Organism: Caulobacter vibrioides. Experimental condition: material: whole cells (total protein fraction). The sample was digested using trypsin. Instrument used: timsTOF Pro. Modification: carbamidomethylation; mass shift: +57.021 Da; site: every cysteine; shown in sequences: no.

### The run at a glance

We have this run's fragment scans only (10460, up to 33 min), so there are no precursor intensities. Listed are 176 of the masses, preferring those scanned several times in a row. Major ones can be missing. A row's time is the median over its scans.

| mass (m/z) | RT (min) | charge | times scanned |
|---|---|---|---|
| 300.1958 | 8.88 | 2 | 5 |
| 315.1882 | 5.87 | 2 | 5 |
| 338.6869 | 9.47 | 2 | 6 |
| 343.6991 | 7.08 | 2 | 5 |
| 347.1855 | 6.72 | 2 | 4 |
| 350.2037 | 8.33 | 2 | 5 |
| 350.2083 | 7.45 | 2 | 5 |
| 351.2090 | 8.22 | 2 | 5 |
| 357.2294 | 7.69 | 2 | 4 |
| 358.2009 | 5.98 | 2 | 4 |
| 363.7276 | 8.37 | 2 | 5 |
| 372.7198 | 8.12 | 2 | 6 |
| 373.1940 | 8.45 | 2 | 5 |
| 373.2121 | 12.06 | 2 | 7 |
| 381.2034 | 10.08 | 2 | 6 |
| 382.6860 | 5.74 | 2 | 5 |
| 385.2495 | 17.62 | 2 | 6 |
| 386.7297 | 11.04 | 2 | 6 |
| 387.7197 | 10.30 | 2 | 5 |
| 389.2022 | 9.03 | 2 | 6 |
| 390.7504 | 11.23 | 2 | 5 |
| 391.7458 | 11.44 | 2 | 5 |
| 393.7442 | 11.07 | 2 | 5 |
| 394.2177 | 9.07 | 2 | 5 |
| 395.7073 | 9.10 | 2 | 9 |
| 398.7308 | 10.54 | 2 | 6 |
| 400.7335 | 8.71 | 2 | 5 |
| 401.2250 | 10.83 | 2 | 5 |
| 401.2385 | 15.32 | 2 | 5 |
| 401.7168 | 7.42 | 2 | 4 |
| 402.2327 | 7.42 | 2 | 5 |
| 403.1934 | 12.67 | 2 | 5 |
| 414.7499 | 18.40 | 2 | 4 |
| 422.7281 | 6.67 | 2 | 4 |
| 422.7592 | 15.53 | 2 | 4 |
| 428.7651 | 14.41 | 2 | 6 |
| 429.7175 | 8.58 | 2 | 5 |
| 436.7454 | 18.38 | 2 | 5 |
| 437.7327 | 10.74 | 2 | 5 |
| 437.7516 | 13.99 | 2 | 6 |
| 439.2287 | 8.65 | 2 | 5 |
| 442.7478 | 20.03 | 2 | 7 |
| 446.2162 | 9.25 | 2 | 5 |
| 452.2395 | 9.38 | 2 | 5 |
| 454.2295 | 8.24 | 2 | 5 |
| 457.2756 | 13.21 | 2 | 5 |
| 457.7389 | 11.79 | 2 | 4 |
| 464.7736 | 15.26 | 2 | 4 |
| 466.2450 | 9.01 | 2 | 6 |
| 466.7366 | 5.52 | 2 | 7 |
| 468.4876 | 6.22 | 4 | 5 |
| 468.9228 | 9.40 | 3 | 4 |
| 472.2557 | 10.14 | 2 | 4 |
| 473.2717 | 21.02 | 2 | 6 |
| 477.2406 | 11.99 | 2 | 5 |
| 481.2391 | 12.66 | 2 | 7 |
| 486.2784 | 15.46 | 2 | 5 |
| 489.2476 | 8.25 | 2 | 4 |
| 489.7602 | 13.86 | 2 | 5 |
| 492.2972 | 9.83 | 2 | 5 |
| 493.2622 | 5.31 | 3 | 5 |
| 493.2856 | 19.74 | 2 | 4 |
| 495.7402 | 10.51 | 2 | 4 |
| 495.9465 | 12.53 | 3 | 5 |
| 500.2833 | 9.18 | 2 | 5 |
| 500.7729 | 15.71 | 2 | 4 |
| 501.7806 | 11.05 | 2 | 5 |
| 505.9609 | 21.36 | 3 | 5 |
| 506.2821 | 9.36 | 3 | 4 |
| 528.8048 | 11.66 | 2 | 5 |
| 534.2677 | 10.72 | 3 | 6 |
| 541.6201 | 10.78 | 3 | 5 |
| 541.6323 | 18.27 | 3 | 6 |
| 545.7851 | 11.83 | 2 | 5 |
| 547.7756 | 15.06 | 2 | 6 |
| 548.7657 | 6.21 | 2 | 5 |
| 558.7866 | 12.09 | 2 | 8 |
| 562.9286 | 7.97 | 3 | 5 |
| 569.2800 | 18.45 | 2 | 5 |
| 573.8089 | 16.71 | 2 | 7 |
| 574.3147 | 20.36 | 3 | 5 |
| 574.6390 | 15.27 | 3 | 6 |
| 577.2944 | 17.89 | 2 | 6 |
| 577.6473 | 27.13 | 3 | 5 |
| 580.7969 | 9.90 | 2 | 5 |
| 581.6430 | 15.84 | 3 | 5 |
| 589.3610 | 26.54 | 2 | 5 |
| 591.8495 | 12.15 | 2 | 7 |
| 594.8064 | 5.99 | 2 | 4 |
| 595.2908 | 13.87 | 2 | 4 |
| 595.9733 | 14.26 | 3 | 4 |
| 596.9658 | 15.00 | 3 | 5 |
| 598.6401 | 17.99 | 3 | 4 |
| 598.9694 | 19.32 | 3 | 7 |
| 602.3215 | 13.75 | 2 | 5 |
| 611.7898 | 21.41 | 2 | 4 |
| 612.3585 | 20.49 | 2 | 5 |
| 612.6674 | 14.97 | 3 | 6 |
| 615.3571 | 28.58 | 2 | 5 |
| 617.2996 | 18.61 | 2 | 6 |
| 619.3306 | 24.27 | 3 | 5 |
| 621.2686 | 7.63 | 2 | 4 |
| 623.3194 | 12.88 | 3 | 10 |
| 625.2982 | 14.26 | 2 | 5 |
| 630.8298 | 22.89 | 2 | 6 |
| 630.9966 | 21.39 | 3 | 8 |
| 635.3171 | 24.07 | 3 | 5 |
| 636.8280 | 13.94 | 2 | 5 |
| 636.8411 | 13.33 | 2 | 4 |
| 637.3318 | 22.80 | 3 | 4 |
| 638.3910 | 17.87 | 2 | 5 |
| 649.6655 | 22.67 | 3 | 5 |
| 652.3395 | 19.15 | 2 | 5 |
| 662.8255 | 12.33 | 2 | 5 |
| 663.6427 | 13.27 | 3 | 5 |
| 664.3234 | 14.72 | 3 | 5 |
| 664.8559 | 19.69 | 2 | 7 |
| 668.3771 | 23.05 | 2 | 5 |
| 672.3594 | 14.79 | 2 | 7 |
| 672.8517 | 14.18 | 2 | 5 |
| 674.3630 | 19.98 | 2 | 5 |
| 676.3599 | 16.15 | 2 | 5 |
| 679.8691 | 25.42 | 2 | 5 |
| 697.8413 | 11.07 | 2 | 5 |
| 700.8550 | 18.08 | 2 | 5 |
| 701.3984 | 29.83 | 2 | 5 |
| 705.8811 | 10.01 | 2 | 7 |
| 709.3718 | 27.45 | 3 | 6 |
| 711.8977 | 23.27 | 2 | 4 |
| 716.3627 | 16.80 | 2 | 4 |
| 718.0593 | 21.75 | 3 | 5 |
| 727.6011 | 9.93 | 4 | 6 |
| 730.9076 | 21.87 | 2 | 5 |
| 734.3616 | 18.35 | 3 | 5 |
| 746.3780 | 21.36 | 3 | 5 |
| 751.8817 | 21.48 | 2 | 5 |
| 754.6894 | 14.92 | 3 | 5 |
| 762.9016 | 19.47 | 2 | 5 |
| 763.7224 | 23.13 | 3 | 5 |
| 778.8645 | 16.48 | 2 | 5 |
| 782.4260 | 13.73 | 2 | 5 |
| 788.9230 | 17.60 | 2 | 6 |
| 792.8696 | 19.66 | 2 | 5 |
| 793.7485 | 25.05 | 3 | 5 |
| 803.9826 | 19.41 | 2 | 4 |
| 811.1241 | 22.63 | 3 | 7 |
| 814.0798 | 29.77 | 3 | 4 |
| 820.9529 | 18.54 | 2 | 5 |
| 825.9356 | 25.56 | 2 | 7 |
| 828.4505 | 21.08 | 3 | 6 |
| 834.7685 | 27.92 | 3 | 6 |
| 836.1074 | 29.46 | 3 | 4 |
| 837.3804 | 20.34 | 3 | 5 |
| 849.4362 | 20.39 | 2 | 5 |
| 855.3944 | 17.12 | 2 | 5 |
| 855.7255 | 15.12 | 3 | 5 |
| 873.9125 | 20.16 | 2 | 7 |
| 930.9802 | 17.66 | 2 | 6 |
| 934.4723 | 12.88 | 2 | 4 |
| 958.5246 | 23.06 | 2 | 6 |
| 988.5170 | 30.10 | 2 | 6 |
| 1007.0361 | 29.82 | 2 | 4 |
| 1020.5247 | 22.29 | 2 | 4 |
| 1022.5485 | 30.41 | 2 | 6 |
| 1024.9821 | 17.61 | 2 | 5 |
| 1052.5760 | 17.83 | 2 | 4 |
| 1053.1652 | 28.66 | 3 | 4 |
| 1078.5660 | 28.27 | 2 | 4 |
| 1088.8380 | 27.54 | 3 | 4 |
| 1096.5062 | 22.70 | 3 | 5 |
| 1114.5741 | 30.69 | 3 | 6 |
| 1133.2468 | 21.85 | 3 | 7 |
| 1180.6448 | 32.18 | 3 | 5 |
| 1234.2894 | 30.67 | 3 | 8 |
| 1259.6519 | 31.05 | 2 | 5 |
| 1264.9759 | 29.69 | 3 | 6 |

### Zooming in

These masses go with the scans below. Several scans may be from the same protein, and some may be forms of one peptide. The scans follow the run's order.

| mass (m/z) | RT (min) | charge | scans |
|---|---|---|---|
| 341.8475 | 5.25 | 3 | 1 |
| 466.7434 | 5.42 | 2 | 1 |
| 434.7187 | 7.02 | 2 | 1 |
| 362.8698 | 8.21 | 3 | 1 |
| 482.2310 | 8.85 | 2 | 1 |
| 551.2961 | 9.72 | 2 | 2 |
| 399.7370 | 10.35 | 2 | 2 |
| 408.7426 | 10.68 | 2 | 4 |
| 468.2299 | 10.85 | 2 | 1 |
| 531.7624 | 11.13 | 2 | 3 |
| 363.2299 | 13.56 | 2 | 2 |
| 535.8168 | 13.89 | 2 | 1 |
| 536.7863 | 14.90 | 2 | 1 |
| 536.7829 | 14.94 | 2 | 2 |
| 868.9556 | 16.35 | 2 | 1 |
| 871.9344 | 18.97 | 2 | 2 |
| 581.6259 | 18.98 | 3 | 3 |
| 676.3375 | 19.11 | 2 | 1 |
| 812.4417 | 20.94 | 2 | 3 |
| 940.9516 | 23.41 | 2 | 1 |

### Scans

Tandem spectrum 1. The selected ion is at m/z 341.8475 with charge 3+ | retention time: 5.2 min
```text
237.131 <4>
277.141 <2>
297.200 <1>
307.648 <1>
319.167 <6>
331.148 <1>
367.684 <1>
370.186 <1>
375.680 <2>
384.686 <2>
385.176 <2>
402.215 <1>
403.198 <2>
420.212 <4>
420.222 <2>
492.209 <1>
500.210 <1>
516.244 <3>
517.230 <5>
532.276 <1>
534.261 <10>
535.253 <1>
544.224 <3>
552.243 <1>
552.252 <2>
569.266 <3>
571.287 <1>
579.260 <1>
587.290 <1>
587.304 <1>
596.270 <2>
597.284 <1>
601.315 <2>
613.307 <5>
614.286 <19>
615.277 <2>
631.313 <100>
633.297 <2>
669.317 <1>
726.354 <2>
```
Interpretation: GVVHPNTGSR
Estimated probability: 99%
Peak assignments:
  307.648 y(6)-NH3²⁺
  319.167 y(3)
  375.680 y(7)-H2O²⁺
  384.686 y(7)²⁺
  402.215 y(4)-H2O
  403.198 y(4)-NH3
  420.222 y(4)
  516.244 y(5)-H2O
  517.230 y(5)-NH3
  534.261 y(5)
  587.290 b(6)-NH3
  613.307 y(6)-H2O
  614.286 y(6)-NH3
  631.313 y(6)

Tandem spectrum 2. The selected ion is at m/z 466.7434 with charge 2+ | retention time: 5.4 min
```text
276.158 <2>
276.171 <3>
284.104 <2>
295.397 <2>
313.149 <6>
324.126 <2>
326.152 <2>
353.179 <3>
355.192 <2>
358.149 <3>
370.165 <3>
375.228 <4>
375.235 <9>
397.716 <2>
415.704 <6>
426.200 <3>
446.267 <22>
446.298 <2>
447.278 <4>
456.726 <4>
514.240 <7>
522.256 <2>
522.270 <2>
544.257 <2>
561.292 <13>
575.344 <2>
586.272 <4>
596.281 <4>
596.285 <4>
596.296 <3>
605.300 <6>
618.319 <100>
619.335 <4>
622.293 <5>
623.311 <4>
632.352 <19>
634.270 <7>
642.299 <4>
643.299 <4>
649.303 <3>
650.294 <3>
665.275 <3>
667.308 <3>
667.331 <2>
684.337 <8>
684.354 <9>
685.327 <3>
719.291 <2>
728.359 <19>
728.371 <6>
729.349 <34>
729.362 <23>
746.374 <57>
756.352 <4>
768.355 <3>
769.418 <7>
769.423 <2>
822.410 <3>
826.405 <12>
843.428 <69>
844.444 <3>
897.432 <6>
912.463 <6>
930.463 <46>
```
Interpretation: YHGEVVTK
Estimated probability: 85%
Peak assignments:
  358.149 b(3)
  446.298 y(4)
  575.344 y(5)
  586.272 b(5)
  632.352 y(6)
  667.308 b(6)-H2O
  685.327 b(6)
  768.355 b(7)-H2O
  769.418 y(7)

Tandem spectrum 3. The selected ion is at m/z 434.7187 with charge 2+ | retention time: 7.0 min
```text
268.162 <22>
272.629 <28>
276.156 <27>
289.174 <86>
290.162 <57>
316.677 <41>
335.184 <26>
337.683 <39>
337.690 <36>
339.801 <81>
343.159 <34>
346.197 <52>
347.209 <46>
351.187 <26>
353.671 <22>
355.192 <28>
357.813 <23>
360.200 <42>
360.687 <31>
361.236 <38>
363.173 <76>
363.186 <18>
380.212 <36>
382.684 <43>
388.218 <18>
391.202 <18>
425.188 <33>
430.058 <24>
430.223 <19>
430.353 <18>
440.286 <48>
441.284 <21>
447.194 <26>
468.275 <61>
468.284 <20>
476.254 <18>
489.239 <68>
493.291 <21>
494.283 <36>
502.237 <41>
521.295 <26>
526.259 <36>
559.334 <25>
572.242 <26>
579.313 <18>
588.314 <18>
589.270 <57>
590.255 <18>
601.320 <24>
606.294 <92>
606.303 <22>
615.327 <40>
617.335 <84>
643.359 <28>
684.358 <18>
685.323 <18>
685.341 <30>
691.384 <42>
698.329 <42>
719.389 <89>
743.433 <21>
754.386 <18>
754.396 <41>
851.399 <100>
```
Interpretation: NHKPEIM
Estimated probability: 95%
Peak assignments:
  351.187 b(6)-H2O²⁺
  360.200 b(6)²⁺
  363.173 b(3)-NH3
  380.212 b(3)
  468.284 int. KPEI
  489.239 y(4)
  589.270 b(5)-NH3
  606.303 b(5)
  617.335 y(5)
  719.389 b(6)
  754.396 y(6)

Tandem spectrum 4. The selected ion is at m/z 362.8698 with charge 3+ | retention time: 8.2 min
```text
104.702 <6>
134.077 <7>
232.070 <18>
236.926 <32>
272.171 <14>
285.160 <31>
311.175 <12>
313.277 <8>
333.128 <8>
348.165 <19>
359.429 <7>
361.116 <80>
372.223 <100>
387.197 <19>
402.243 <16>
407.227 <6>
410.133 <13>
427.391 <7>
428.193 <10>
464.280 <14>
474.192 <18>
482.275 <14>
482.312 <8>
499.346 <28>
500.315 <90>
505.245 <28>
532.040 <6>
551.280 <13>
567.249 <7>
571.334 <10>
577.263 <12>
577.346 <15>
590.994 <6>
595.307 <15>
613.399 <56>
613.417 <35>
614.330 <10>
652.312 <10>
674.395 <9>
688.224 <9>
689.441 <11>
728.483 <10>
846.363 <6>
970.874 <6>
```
Interpretation: CAEILKPGAK
Estimated probability: 99%
Peak assignments:
  232.070 b(2)
  361.116 b(3)
  372.223 y(4)
  474.192 b(4)
  500.315 y(5)
  613.399 y(6)

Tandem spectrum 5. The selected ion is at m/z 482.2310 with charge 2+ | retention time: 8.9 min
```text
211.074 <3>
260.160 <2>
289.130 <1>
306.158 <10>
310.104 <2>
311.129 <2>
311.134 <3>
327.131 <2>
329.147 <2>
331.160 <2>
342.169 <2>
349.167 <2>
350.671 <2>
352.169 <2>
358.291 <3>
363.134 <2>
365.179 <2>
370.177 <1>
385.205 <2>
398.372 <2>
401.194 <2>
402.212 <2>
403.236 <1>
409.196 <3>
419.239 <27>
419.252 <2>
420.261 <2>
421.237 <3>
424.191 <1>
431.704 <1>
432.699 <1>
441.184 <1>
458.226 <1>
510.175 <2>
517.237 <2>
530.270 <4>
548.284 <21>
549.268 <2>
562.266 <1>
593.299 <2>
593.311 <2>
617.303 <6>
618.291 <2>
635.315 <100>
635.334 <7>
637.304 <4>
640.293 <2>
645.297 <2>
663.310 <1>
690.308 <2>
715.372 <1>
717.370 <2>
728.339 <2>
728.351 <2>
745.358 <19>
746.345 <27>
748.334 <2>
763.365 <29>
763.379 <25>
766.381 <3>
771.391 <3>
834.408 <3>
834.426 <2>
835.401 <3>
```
Interpretation: EAQSELMR
Estimated probability: 99%
Peak assignments:
  289.130 y(2)-NH3
  306.158 y(2)
  311.134 b(3)-H2O
  329.147 b(3)
  402.212 y(3)-NH3
  409.196 y(7)-NH3²⁺
  419.239 y(3)
  458.226 int. QSEL
  530.270 y(4)-H2O
  548.284 y(4)
  617.303 y(5)-H2O
  618.291 y(5)-NH3
  635.315 y(5)
  640.293 b(6)-H2O
  745.358 y(6)-H2O
  746.345 y(6)-NH3
  763.379 y(6)
  834.408 y(7)

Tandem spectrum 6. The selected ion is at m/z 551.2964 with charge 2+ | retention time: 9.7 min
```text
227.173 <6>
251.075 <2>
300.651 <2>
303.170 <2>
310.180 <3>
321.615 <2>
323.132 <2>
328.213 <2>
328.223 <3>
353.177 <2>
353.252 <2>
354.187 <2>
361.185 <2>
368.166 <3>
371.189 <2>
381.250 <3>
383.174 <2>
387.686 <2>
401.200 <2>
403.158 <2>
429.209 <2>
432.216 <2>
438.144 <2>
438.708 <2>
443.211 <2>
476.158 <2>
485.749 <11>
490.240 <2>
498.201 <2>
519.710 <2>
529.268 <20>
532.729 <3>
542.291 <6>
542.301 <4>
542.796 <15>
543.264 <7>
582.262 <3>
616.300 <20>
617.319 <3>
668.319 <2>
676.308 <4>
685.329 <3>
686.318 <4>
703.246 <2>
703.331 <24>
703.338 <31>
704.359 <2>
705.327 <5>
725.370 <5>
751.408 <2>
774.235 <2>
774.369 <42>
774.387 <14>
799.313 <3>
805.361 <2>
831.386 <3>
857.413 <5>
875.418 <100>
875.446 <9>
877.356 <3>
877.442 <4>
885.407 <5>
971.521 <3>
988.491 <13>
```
Interpretation: ILTASSPEGAR
Estimated probability: 99%
Peak assignments:
  227.173 b(2)
  303.170 y(3)
  328.223 b(3)
  381.250 b(4)-H2O
  387.686 y(8)²⁺
  429.209 y(9)-H2O²⁺
  432.216 y(4)
  485.749 y(10)-H2O²⁺
  529.268 y(5)
  542.291 p-H2O²⁺
  616.300 y(6)
  685.329 y(7)-H2O
  686.318 y(7)-NH3
  703.338 y(7)
  774.369 y(8)
  857.413 y(9)-H2O
  875.418 y(9)
  988.491 y(10)

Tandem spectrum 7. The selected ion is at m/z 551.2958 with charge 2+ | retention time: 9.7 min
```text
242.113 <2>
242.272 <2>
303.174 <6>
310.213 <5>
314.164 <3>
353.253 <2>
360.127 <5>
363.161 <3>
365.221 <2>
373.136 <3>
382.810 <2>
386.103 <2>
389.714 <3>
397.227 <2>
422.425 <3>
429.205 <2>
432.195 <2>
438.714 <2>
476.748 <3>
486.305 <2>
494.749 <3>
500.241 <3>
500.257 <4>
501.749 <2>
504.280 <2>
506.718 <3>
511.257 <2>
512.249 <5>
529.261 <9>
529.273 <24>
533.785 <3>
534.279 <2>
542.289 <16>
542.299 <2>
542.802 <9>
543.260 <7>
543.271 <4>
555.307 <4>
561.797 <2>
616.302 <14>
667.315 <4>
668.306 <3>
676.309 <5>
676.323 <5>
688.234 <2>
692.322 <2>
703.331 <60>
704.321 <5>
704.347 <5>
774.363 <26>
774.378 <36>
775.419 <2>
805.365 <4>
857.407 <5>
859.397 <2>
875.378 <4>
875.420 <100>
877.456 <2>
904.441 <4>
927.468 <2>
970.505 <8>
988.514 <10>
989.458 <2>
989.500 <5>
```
Same precursor as scan 6 and at about the same time. The peaks in common include scan 6's y(3), y(5), y(6), y(7), y(8) and y(9).
Interpretation: ILTASSPEGAR
Estimated probability: 99%
Peak assignments:
  303.174 y(3)
  310.213 b(3)-H2O
  429.205 y(9)-H2O²⁺
  494.749 y(10)²⁺
  511.257 y(5)-H2O
  512.249 y(5)-NH3
  529.273 y(5)
  542.289 p-H2O²⁺
  555.307 b(6)-H2O
  616.302 y(6)
  703.331 y(7)
  774.378 y(8)
  857.407 y(9)-H2O
  875.420 y(9)
  927.468 b(10)
  970.505 y(10)-H2O
  988.514 y(10)

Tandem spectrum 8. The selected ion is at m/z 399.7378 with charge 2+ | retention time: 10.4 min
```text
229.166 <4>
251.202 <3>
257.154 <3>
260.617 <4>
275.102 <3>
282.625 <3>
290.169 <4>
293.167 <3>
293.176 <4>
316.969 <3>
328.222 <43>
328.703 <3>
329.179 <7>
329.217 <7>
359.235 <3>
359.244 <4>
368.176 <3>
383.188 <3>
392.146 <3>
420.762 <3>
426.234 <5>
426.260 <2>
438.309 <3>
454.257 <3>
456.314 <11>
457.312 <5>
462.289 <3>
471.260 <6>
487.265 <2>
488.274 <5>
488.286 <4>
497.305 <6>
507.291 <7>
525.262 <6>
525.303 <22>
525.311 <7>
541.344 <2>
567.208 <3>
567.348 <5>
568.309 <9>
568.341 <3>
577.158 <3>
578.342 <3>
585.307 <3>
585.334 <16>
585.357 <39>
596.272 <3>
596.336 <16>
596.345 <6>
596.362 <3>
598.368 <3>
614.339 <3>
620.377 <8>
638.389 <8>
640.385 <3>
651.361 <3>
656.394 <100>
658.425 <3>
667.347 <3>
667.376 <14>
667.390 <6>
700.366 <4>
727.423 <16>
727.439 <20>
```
Interpretation: AAAEKPVL
Estimated probability: 99%
Peak assignments:
  328.222 y(3)
  328.703 y(6)²⁺
  329.179 int. AEK
  426.234 int. AEKP
  438.309 y(4)-H2O
  456.314 y(4)
  471.260 b(5)
  567.348 y(5)-H2O
  568.309 b(6)
  568.341 y(5)-NH3
  585.357 y(5)
  638.389 y(6)-H2O
  656.394 y(6)
  667.376 b(7)
  727.439 y(7)

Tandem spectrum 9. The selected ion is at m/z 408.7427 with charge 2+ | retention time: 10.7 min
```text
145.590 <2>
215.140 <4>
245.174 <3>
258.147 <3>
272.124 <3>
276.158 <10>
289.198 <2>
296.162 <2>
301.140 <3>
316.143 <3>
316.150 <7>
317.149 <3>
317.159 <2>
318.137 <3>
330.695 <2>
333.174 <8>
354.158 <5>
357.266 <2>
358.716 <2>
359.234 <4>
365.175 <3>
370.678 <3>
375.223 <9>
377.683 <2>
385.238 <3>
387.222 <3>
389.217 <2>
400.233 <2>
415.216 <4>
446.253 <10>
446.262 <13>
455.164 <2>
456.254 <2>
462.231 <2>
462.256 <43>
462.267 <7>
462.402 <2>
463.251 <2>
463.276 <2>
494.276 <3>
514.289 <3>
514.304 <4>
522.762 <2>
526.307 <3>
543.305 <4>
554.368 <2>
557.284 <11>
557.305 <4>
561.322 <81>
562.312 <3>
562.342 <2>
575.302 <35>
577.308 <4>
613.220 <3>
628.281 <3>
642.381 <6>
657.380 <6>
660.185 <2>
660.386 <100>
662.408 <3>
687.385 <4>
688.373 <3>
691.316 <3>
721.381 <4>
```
Interpretation: GVVVSVEK
Estimated probability: 98%
Peak assignments:
  258.147 y(2)-H2O
  276.158 y(2)
  316.150 int. SVE
  330.695 y(6)²⁺
  375.223 y(3)
  400.233 p-NH3²⁺
  415.216 int. VSVE
  462.256 y(4)
  543.305 y(5)-H2O
  561.322 y(5)
  642.381 y(6)-H2O
  660.386 y(6)

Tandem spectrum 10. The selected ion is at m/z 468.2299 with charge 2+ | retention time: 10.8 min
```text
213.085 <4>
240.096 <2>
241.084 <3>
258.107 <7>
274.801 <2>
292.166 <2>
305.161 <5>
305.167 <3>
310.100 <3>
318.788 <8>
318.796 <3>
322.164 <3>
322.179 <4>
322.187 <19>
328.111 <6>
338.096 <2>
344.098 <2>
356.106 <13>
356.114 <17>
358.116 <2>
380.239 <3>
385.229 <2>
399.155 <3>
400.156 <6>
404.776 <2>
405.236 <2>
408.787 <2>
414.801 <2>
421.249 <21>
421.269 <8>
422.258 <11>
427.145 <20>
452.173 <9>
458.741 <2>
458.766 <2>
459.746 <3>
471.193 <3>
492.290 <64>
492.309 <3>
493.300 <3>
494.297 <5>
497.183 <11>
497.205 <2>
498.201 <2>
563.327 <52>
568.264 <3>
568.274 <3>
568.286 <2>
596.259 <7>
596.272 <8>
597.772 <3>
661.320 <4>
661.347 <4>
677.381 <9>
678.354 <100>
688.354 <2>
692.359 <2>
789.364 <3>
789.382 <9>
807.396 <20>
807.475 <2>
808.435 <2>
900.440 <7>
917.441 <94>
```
Interpretation: QEDAAVFR
Estimated probability: 99%
Peak assignments:
  240.096 b(2)-H2O
  241.084 b(2)-NH3
  258.107 b(2)
  305.161 y(2)-NH3
  322.187 y(2)
  356.106 b(3)-NH3
  421.249 y(3)
  427.145 b(4)-NH3
  492.290 y(4)
  563.327 y(5)
  596.259 b(6)-H2O
  661.320 y(6)-NH3
  678.354 y(6)
  789.382 y(7)-H2O
  807.396 y(7)

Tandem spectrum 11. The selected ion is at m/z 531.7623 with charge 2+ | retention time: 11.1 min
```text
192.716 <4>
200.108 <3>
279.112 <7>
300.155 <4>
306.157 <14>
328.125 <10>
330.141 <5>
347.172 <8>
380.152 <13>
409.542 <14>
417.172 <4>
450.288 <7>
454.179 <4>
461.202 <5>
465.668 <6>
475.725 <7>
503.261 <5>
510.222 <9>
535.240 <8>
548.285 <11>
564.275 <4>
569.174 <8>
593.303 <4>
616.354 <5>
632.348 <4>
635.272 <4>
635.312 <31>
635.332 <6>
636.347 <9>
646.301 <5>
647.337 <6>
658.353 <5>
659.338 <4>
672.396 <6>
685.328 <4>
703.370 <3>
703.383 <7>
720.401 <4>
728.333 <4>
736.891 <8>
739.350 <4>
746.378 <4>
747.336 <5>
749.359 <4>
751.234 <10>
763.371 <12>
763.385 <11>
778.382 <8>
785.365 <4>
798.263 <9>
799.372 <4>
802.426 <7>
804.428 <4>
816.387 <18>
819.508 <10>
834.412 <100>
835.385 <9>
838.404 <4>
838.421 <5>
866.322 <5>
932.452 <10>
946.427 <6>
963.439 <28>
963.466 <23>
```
Relative to scan 5, the neutral mass is about 99.06 Da heavier. The peaks in common include scan 5's y(2), y(4), y(5), y(6) and y(7).
Interpretation: VEAQSELMR
Estimated probability: 99%
Peak assignments:
  300.155 b(3)
  306.157 y(2)
  461.202 int. SELM
  548.285 y(4)
  635.312 y(5)
  739.350 b(7)-H2O
  763.371 y(6)
  816.387 y(7)-H2O
  834.412 y(7)
  946.427 y(8)-NH3
  963.466 y(8)

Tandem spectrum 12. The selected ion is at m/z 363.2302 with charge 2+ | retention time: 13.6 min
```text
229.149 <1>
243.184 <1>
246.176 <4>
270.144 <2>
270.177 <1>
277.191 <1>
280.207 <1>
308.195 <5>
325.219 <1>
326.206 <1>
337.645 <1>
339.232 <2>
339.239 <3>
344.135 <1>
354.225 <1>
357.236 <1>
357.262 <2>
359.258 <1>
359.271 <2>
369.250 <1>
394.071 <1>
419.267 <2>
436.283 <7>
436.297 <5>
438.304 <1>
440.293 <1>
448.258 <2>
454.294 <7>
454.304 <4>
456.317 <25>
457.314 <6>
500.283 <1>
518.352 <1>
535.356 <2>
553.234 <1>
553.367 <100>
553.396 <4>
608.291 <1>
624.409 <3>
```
Interpretation: TAPPIKV
Estimated probability: 98%
Peak assignments:
  270.144 b(3)
  277.191 y(5)²⁺
  308.195 int. PPI
  339.239 int. PIK
  354.225 p-H2O²⁺
  359.271 y(3)
  438.304 y(4)-H2O
  456.317 y(4)
  553.367 y(5)
  624.409 y(6)

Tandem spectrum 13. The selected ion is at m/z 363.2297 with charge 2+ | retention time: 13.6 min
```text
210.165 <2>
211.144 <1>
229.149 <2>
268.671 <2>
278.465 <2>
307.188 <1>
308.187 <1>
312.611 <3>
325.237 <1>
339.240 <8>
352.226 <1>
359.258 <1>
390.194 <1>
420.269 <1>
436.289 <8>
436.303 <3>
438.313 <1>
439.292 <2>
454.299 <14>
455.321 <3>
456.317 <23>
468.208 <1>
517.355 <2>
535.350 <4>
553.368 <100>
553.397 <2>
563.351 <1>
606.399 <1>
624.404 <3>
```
Same precursor as scan 12 and at about the same time. The peaks in common include scan 12's y(4), y(5) and y(6).
Interpretation: TAPPIKV
Estimated probability: 95%
Peak assignments:
  211.144 int. PI
  268.671 y(5)-NH3²⁺
  339.240 int. PIK
  436.289 int. PPIK
  439.292 y(4)-NH3
  456.317 y(4)
  553.368 y(5)
  624.404 y(6)

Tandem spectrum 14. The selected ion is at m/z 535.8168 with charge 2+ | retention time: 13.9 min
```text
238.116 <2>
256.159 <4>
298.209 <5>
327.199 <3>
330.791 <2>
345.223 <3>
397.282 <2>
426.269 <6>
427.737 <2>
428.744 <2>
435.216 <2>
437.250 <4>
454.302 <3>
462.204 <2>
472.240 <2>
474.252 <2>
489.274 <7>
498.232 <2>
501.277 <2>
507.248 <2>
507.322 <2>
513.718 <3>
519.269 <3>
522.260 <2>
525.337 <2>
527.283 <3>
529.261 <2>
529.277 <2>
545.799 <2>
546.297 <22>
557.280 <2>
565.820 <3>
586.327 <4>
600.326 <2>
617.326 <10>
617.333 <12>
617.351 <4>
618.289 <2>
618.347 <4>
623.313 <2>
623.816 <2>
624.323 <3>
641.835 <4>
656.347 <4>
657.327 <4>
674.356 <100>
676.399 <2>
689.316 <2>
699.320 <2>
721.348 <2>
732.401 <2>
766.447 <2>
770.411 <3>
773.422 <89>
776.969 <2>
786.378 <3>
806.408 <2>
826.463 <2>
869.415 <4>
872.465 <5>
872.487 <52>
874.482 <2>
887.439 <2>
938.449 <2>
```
Interpretation: VVVVGAGGSGLR
Estimated probability: 99%
Peak assignments:
  298.209 b(3)
  327.199 int. VVGA
  345.223 y(3)
  397.282 b(4)
  454.302 b(5)
  489.274 y(5)
  507.322 b(6)-H2O
  525.337 b(6)
  546.297 y(6)
  617.333 y(7)
  656.347 y(8)-H2O
  657.327 y(8)-NH3
  674.356 y(8)
  773.422 y(9)
  872.487 y(10)

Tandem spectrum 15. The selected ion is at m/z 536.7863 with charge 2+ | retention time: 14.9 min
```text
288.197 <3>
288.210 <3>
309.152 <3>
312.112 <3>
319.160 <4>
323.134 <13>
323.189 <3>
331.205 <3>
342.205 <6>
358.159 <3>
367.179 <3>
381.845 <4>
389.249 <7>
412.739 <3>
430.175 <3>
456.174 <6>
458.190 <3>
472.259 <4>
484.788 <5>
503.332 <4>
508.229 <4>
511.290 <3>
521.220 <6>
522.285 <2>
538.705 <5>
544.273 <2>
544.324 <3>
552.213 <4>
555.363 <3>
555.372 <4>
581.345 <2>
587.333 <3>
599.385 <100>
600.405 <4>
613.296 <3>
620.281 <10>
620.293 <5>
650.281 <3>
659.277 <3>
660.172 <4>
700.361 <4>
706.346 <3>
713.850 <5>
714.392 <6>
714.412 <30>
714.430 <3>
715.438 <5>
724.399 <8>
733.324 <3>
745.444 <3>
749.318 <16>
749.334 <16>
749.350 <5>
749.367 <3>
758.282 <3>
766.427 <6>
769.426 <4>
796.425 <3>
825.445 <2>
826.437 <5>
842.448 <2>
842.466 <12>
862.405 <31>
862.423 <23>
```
Interpretation: ETQDPLTIR
Estimated probability: 99%
Peak assignments:
  288.197 y(2)
  389.249 y(3)
  456.174 b(4)-H2O
  472.259 y(8)²⁺
  599.385 y(5)
  714.412 y(6)
  825.445 y(7)-NH3
  842.466 y(7)

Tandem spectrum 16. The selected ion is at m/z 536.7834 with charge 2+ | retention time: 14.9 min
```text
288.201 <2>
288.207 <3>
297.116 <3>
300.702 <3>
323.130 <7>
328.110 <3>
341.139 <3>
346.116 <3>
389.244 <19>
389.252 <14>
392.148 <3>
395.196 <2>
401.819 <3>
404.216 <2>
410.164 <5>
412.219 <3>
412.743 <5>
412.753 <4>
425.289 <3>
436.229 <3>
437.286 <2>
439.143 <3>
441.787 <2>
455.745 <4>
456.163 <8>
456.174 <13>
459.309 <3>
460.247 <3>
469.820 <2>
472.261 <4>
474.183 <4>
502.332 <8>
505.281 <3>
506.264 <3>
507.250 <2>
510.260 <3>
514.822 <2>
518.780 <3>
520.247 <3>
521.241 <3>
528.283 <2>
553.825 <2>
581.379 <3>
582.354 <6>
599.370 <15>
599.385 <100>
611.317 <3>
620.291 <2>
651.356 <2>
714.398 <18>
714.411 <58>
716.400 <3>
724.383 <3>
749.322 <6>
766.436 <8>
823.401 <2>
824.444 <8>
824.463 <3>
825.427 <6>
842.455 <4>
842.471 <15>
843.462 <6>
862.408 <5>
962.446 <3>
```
Same precursor as scan 15 and at about the same time. The peaks in common include scan 15's y(2), y(3), y(5), y(6), y(7) and y(8)²⁺.
Interpretation: ETQDPLTIR
Estimated probability: 99%
Peak assignments:
  288.201 y(2)
  389.252 y(3)
  456.174 b(4)-H2O
  472.261 y(8)²⁺
  474.183 b(4)
  502.332 y(4)
  581.379 y(5)-H2O
  582.354 y(5)-NH3
  599.385 y(5)
  714.411 y(6)
  824.463 y(7)-H2O
  842.471 y(7)

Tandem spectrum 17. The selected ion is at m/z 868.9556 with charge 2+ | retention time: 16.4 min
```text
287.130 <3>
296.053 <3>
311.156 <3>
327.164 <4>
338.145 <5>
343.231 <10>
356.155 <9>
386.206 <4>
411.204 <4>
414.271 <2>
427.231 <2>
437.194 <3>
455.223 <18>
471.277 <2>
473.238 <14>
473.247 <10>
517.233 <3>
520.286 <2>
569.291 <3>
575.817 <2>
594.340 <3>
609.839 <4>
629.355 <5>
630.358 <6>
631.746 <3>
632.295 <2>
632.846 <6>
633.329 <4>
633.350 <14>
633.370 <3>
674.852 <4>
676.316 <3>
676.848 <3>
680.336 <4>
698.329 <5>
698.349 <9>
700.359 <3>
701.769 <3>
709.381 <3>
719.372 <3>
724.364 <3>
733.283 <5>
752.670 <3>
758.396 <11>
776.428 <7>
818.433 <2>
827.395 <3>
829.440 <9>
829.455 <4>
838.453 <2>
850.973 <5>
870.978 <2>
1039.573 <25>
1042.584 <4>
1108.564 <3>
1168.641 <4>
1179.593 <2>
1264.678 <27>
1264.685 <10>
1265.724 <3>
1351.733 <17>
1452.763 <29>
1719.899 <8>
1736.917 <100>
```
Interpretation: GGAVTSPQPLAEASGAPVK
Estimated probability: 99%
Peak assignments:
  343.231 y(3)
  386.206 b(5)
  414.271 y(4)
  455.223 b(6)-H2O
  473.238 b(6)
  520.286 y(11)²⁺
  569.291 int. PLAEAS
  575.817 y(12)-NH3²⁺
  629.355 y(7)
  632.846 y(13)²⁺
  680.336 b(8)-H2O
  698.349 b(8)
  758.396 y(8)
  776.428 y(16)²⁺
  829.440 y(9)
  1039.573 y(11)
  1108.564 b(12)
  1179.593 b(13)
  1264.685 y(13)
  1351.733 y(14)
  1452.763 y(15)
  1736.917 p

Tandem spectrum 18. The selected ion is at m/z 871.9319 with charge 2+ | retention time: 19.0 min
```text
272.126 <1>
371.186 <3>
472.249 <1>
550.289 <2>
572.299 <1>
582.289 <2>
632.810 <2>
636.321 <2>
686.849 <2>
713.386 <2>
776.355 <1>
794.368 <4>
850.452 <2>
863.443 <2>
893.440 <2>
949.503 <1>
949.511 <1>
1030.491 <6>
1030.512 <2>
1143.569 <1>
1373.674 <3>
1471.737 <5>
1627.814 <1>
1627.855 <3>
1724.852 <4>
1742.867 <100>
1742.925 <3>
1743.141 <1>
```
Interpretation: DGVVTQLHVEDAGQFK
Estimated probability: 99%
Peak assignments:
  272.126 b(3)
  371.186 b(4)
  472.249 b(5)
  550.289 y(5)
  572.299 y(10)²⁺
  582.289 b(6)-H2O
  632.810 b(12)²⁺
  636.321 y(11)²⁺
  686.849 y(12)²⁺
  713.386 b(7)
  776.355 y(7)-H2O
  794.368 y(7)
  850.452 b(8)
  863.443 p-NH3²⁺
  893.440 y(8)
  949.511 b(9)
  1030.491 y(9)
  1143.569 y(10)
  1471.737 y(13)
  1627.855 y(15)
  1742.867 p

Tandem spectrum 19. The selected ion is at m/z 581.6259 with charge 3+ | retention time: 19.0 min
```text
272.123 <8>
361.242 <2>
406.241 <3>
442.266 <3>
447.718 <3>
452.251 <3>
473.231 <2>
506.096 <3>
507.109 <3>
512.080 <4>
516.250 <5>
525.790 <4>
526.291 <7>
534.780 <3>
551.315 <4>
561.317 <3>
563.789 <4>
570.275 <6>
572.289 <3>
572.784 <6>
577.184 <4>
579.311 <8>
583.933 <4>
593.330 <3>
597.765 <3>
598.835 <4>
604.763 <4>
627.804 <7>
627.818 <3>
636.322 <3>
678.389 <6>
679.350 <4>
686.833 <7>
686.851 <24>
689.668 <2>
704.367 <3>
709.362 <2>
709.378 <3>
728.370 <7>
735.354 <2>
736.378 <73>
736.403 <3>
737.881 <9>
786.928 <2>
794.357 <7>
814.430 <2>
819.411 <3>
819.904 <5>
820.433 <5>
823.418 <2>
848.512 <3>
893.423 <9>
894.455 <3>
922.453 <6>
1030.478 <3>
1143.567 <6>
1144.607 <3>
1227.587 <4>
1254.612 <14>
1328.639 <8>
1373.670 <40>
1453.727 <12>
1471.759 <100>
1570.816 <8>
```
Same neutral mass as scan 18, at another charge and at about the same time. The peaks in common include that scan's y(7), y(8), y(9), y(10), y(10)²⁺, y(11)²⁺, y(12)²⁺ and y(13).
Interpretation: DGVVTQLHVEDAGQFK
Estimated probability: 99%
Peak assignments:
  272.123 b(3)
  442.266 int. VTQL
  563.789 y(10)-NH3²⁺
  572.289 y(10)²⁺
  627.804 y(11)-NH3²⁺
  636.322 y(11)²⁺
  686.851 y(12)²⁺
  736.378 y(13)²⁺
  794.357 y(7)
  814.430 y(15)²⁺
  893.423 y(8)
  1030.478 y(9)
  1143.567 y(10)
  1254.612 y(11)-NH3
  1453.727 y(13)-H2O
  1471.759 y(13)
  1570.816 y(14)

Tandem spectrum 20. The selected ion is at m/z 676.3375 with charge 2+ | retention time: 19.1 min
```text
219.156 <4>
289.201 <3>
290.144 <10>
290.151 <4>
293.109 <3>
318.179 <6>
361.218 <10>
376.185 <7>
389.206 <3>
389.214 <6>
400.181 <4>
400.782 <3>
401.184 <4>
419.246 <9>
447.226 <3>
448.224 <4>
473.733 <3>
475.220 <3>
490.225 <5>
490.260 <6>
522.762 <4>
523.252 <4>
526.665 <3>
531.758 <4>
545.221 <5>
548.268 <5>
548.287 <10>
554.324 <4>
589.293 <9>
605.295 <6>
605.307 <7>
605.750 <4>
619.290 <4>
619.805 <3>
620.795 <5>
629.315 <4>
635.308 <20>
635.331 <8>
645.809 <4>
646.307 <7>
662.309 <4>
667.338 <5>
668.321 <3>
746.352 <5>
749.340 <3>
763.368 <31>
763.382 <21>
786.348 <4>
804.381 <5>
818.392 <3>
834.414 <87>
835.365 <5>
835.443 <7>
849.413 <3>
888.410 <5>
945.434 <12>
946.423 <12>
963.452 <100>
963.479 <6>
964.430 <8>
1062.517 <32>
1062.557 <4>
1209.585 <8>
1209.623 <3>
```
Against scan 11, the neutral mass is about 289.15 Da heavier. The peaks in common include scan 11's y(4), y(5), y(6), y(7) and y(8). Moved by the same mass: that scan's b(3) to 589.293 (b(6) here).
Interpretation: AAFVEAQSELMR
Estimated probability: 99%
Peak assignments:
  290.151 b(3)
  318.179 int. AFV
  361.218 a(4)
  376.185 int. FVE
  389.214 b(4)
  419.246 y(3)
  522.762 y(9)-H2O²⁺
  523.252 y(9)-NH3²⁺
  531.758 y(9)²⁺
  548.287 y(4)
  589.293 b(6)
  605.295 y(10)²⁺
  635.308 y(5)
  667.338 p-H2O²⁺
  746.352 y(6)-NH3
  763.382 y(6)
  804.381 b(8)
  834.414 y(7)
  945.434 y(8)-H2O
  946.423 y(8)-NH3
  963.452 y(8)
  1062.517 y(9)
  1209.585 y(10)

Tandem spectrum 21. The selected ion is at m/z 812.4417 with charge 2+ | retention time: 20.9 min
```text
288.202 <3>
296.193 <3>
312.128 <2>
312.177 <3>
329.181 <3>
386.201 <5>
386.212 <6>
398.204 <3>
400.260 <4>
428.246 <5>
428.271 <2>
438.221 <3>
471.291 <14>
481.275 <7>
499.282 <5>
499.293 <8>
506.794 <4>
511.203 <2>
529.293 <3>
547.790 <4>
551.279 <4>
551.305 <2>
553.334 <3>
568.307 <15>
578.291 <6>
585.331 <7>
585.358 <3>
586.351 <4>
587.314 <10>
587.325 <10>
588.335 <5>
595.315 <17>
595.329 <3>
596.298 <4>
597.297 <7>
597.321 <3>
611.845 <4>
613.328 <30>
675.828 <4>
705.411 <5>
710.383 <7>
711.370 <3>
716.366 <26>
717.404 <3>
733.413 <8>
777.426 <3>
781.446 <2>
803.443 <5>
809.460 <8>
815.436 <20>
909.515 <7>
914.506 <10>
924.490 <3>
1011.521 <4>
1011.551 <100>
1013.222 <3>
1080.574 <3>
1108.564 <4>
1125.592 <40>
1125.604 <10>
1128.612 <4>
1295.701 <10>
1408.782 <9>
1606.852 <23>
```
Interpretation: ASGLGLNPVVEGQNLR
Estimated probability: 99%
Peak assignments:
  288.202 y(2)
  329.181 b(4)
  386.201 b(5)
  471.291 a(6)
  481.275 b(6)-H2O
  499.293 b(6)
  585.331 a(7)
  587.325 y(5)
  595.315 b(7)-H2O
  596.298 b(7)-NH3
  613.328 b(7)
  710.383 b(8)
  716.366 y(6)
  733.413 y(14)²⁺
  803.443 p-H2O²⁺
  809.460 b(9)
  815.436 y(7)
  914.506 y(8)
  1011.551 y(9)
  1108.564 y(10)-NH3
  1125.604 y(10)
  1295.701 y(12)
  1408.782 y(13)

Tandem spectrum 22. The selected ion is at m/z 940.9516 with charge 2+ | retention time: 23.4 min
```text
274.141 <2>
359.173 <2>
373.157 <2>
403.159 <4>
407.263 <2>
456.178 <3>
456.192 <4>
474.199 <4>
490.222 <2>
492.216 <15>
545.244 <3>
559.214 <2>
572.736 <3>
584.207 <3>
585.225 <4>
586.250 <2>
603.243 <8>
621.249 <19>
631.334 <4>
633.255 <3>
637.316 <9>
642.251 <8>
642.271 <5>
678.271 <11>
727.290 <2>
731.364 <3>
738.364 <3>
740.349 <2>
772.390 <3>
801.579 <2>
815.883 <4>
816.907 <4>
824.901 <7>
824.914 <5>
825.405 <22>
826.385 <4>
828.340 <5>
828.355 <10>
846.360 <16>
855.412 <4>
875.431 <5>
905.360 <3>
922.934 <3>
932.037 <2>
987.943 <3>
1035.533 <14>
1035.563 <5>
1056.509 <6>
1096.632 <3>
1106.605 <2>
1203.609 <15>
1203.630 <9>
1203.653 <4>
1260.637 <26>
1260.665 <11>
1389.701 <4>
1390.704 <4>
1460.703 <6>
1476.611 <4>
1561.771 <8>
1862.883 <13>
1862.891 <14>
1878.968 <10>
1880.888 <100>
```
Interpretation: MTSTAEGPAPISTDDIFK
Estimated probability: 99%
Peak assignments:
  403.159 b(4)-H2O
  407.263 y(3)
  474.199 b(5)-H2O
  492.216 b(5)
  603.243 b(6)-H2O
  621.249 b(6)
  637.316 y(5)
  678.271 b(7)
  738.364 y(6)
  772.390 y(15)-H2O²⁺
  824.901 y(16)²⁺
  825.405 y(7)
  828.355 b(9)-H2O
  846.360 b(9)
  875.431 y(17)²⁺
  1035.533 y(9)
  1056.509 b(11)
  1203.630 y(11)
  1260.637 y(12)
  1389.701 y(13)
  1390.704 y(13) iso1
  1460.703 y(14)
  1561.771 y(15)
  1880.888 p

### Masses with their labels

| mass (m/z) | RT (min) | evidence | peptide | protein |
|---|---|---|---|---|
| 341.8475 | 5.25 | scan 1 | GVVHPNTGSR | rpsT |
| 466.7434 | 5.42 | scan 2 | YHGEVVTK | Succinate dehydrogenase flavoprotein subunit (Q9A2N0) |
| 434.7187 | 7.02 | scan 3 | NHKPEIM | aspS |
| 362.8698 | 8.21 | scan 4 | CAEILKPGAK | Succinate dehydrogenase flavoprotein subunit (Q9A2N0) |
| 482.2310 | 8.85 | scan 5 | EAQSELMR | rpsT |
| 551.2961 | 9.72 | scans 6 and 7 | ILTASSPEGAR | aspS |
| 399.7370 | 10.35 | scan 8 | AAAEKPVL | frr |
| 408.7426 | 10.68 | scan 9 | GVVVSVEK | frr |
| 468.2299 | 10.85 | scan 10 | QEDAAVFR | Succinate dehydrogenase flavoprotein subunit (Q9A2N0) |
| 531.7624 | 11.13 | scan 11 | VEAQSELMR | rpsT |
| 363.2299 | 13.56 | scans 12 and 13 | TAPPIKV | aspS |
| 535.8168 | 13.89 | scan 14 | VVVVGAGGSGLR | Succinate dehydrogenase flavoprotein subunit (Q9A2N0) |
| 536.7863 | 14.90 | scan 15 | ETQDPLTIR | aspS |
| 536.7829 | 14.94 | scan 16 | ETQDPLTIR | aspS |
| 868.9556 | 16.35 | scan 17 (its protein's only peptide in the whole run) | GGAVTSPQPLAEASGAPVK | Uncharacterized protein (A0A0H3IA83) (rests on one peptide) |
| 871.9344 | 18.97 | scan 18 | DGVVTQLHVEDAGQFK | Glutathione-dependent peroxiredoxin (A0A258DA02) |
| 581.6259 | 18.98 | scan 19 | DGVVTQLHVEDAGQFK | Glutathione-dependent peroxiredoxin (A0A258DA02) |
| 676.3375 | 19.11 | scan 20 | AAFVEAQSELMR | rpsT |
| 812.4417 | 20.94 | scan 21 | ASGLGLNPVVEGQNLR | frr |
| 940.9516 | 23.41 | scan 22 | MTSTAEGPAPISTDDIFK | Glutathione-dependent peroxiredoxin (A0A258DA02) |

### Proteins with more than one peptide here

- Scans 1, 5, 11 and 20: 4 peptides of Small ribosomal subunit protein bS20 (rpsT, P0CAW3). These scans cover residues 49-60 and 65-74 of its 91 residues.
- Scans 2, 4, 10 and 14: 4 peptides of Succinate dehydrogenase flavoprotein subunit (CC_3527, Q9A2N0). These scans cover residues 14-25, 366-373, 421-430 and 470-477 of its 596 residues.
- Scans 3, 6, 7, 12, 13, 15 and 16: 4 peptides of Aspartate--tRNA(Asp/Asn) ligase (aspS, Q9A734). These scans cover residues 168-178, 482-490, 510-516 and 603-609 of its 609 residues.
- Scans 8, 9 and 21: 3 peptides of Ribosome-recycling factor (frr, Q9A706). These scans cover residues 2-9, 76-83 and 87-102 of its 188 residues.
- Scans 18, 19 and 22: 2 peptides of Glutathione-dependent peroxiredoxin (B7Z12_06055, A0A258DA02). These scans cover residues 15-32 and 134-149 of its 160 residues.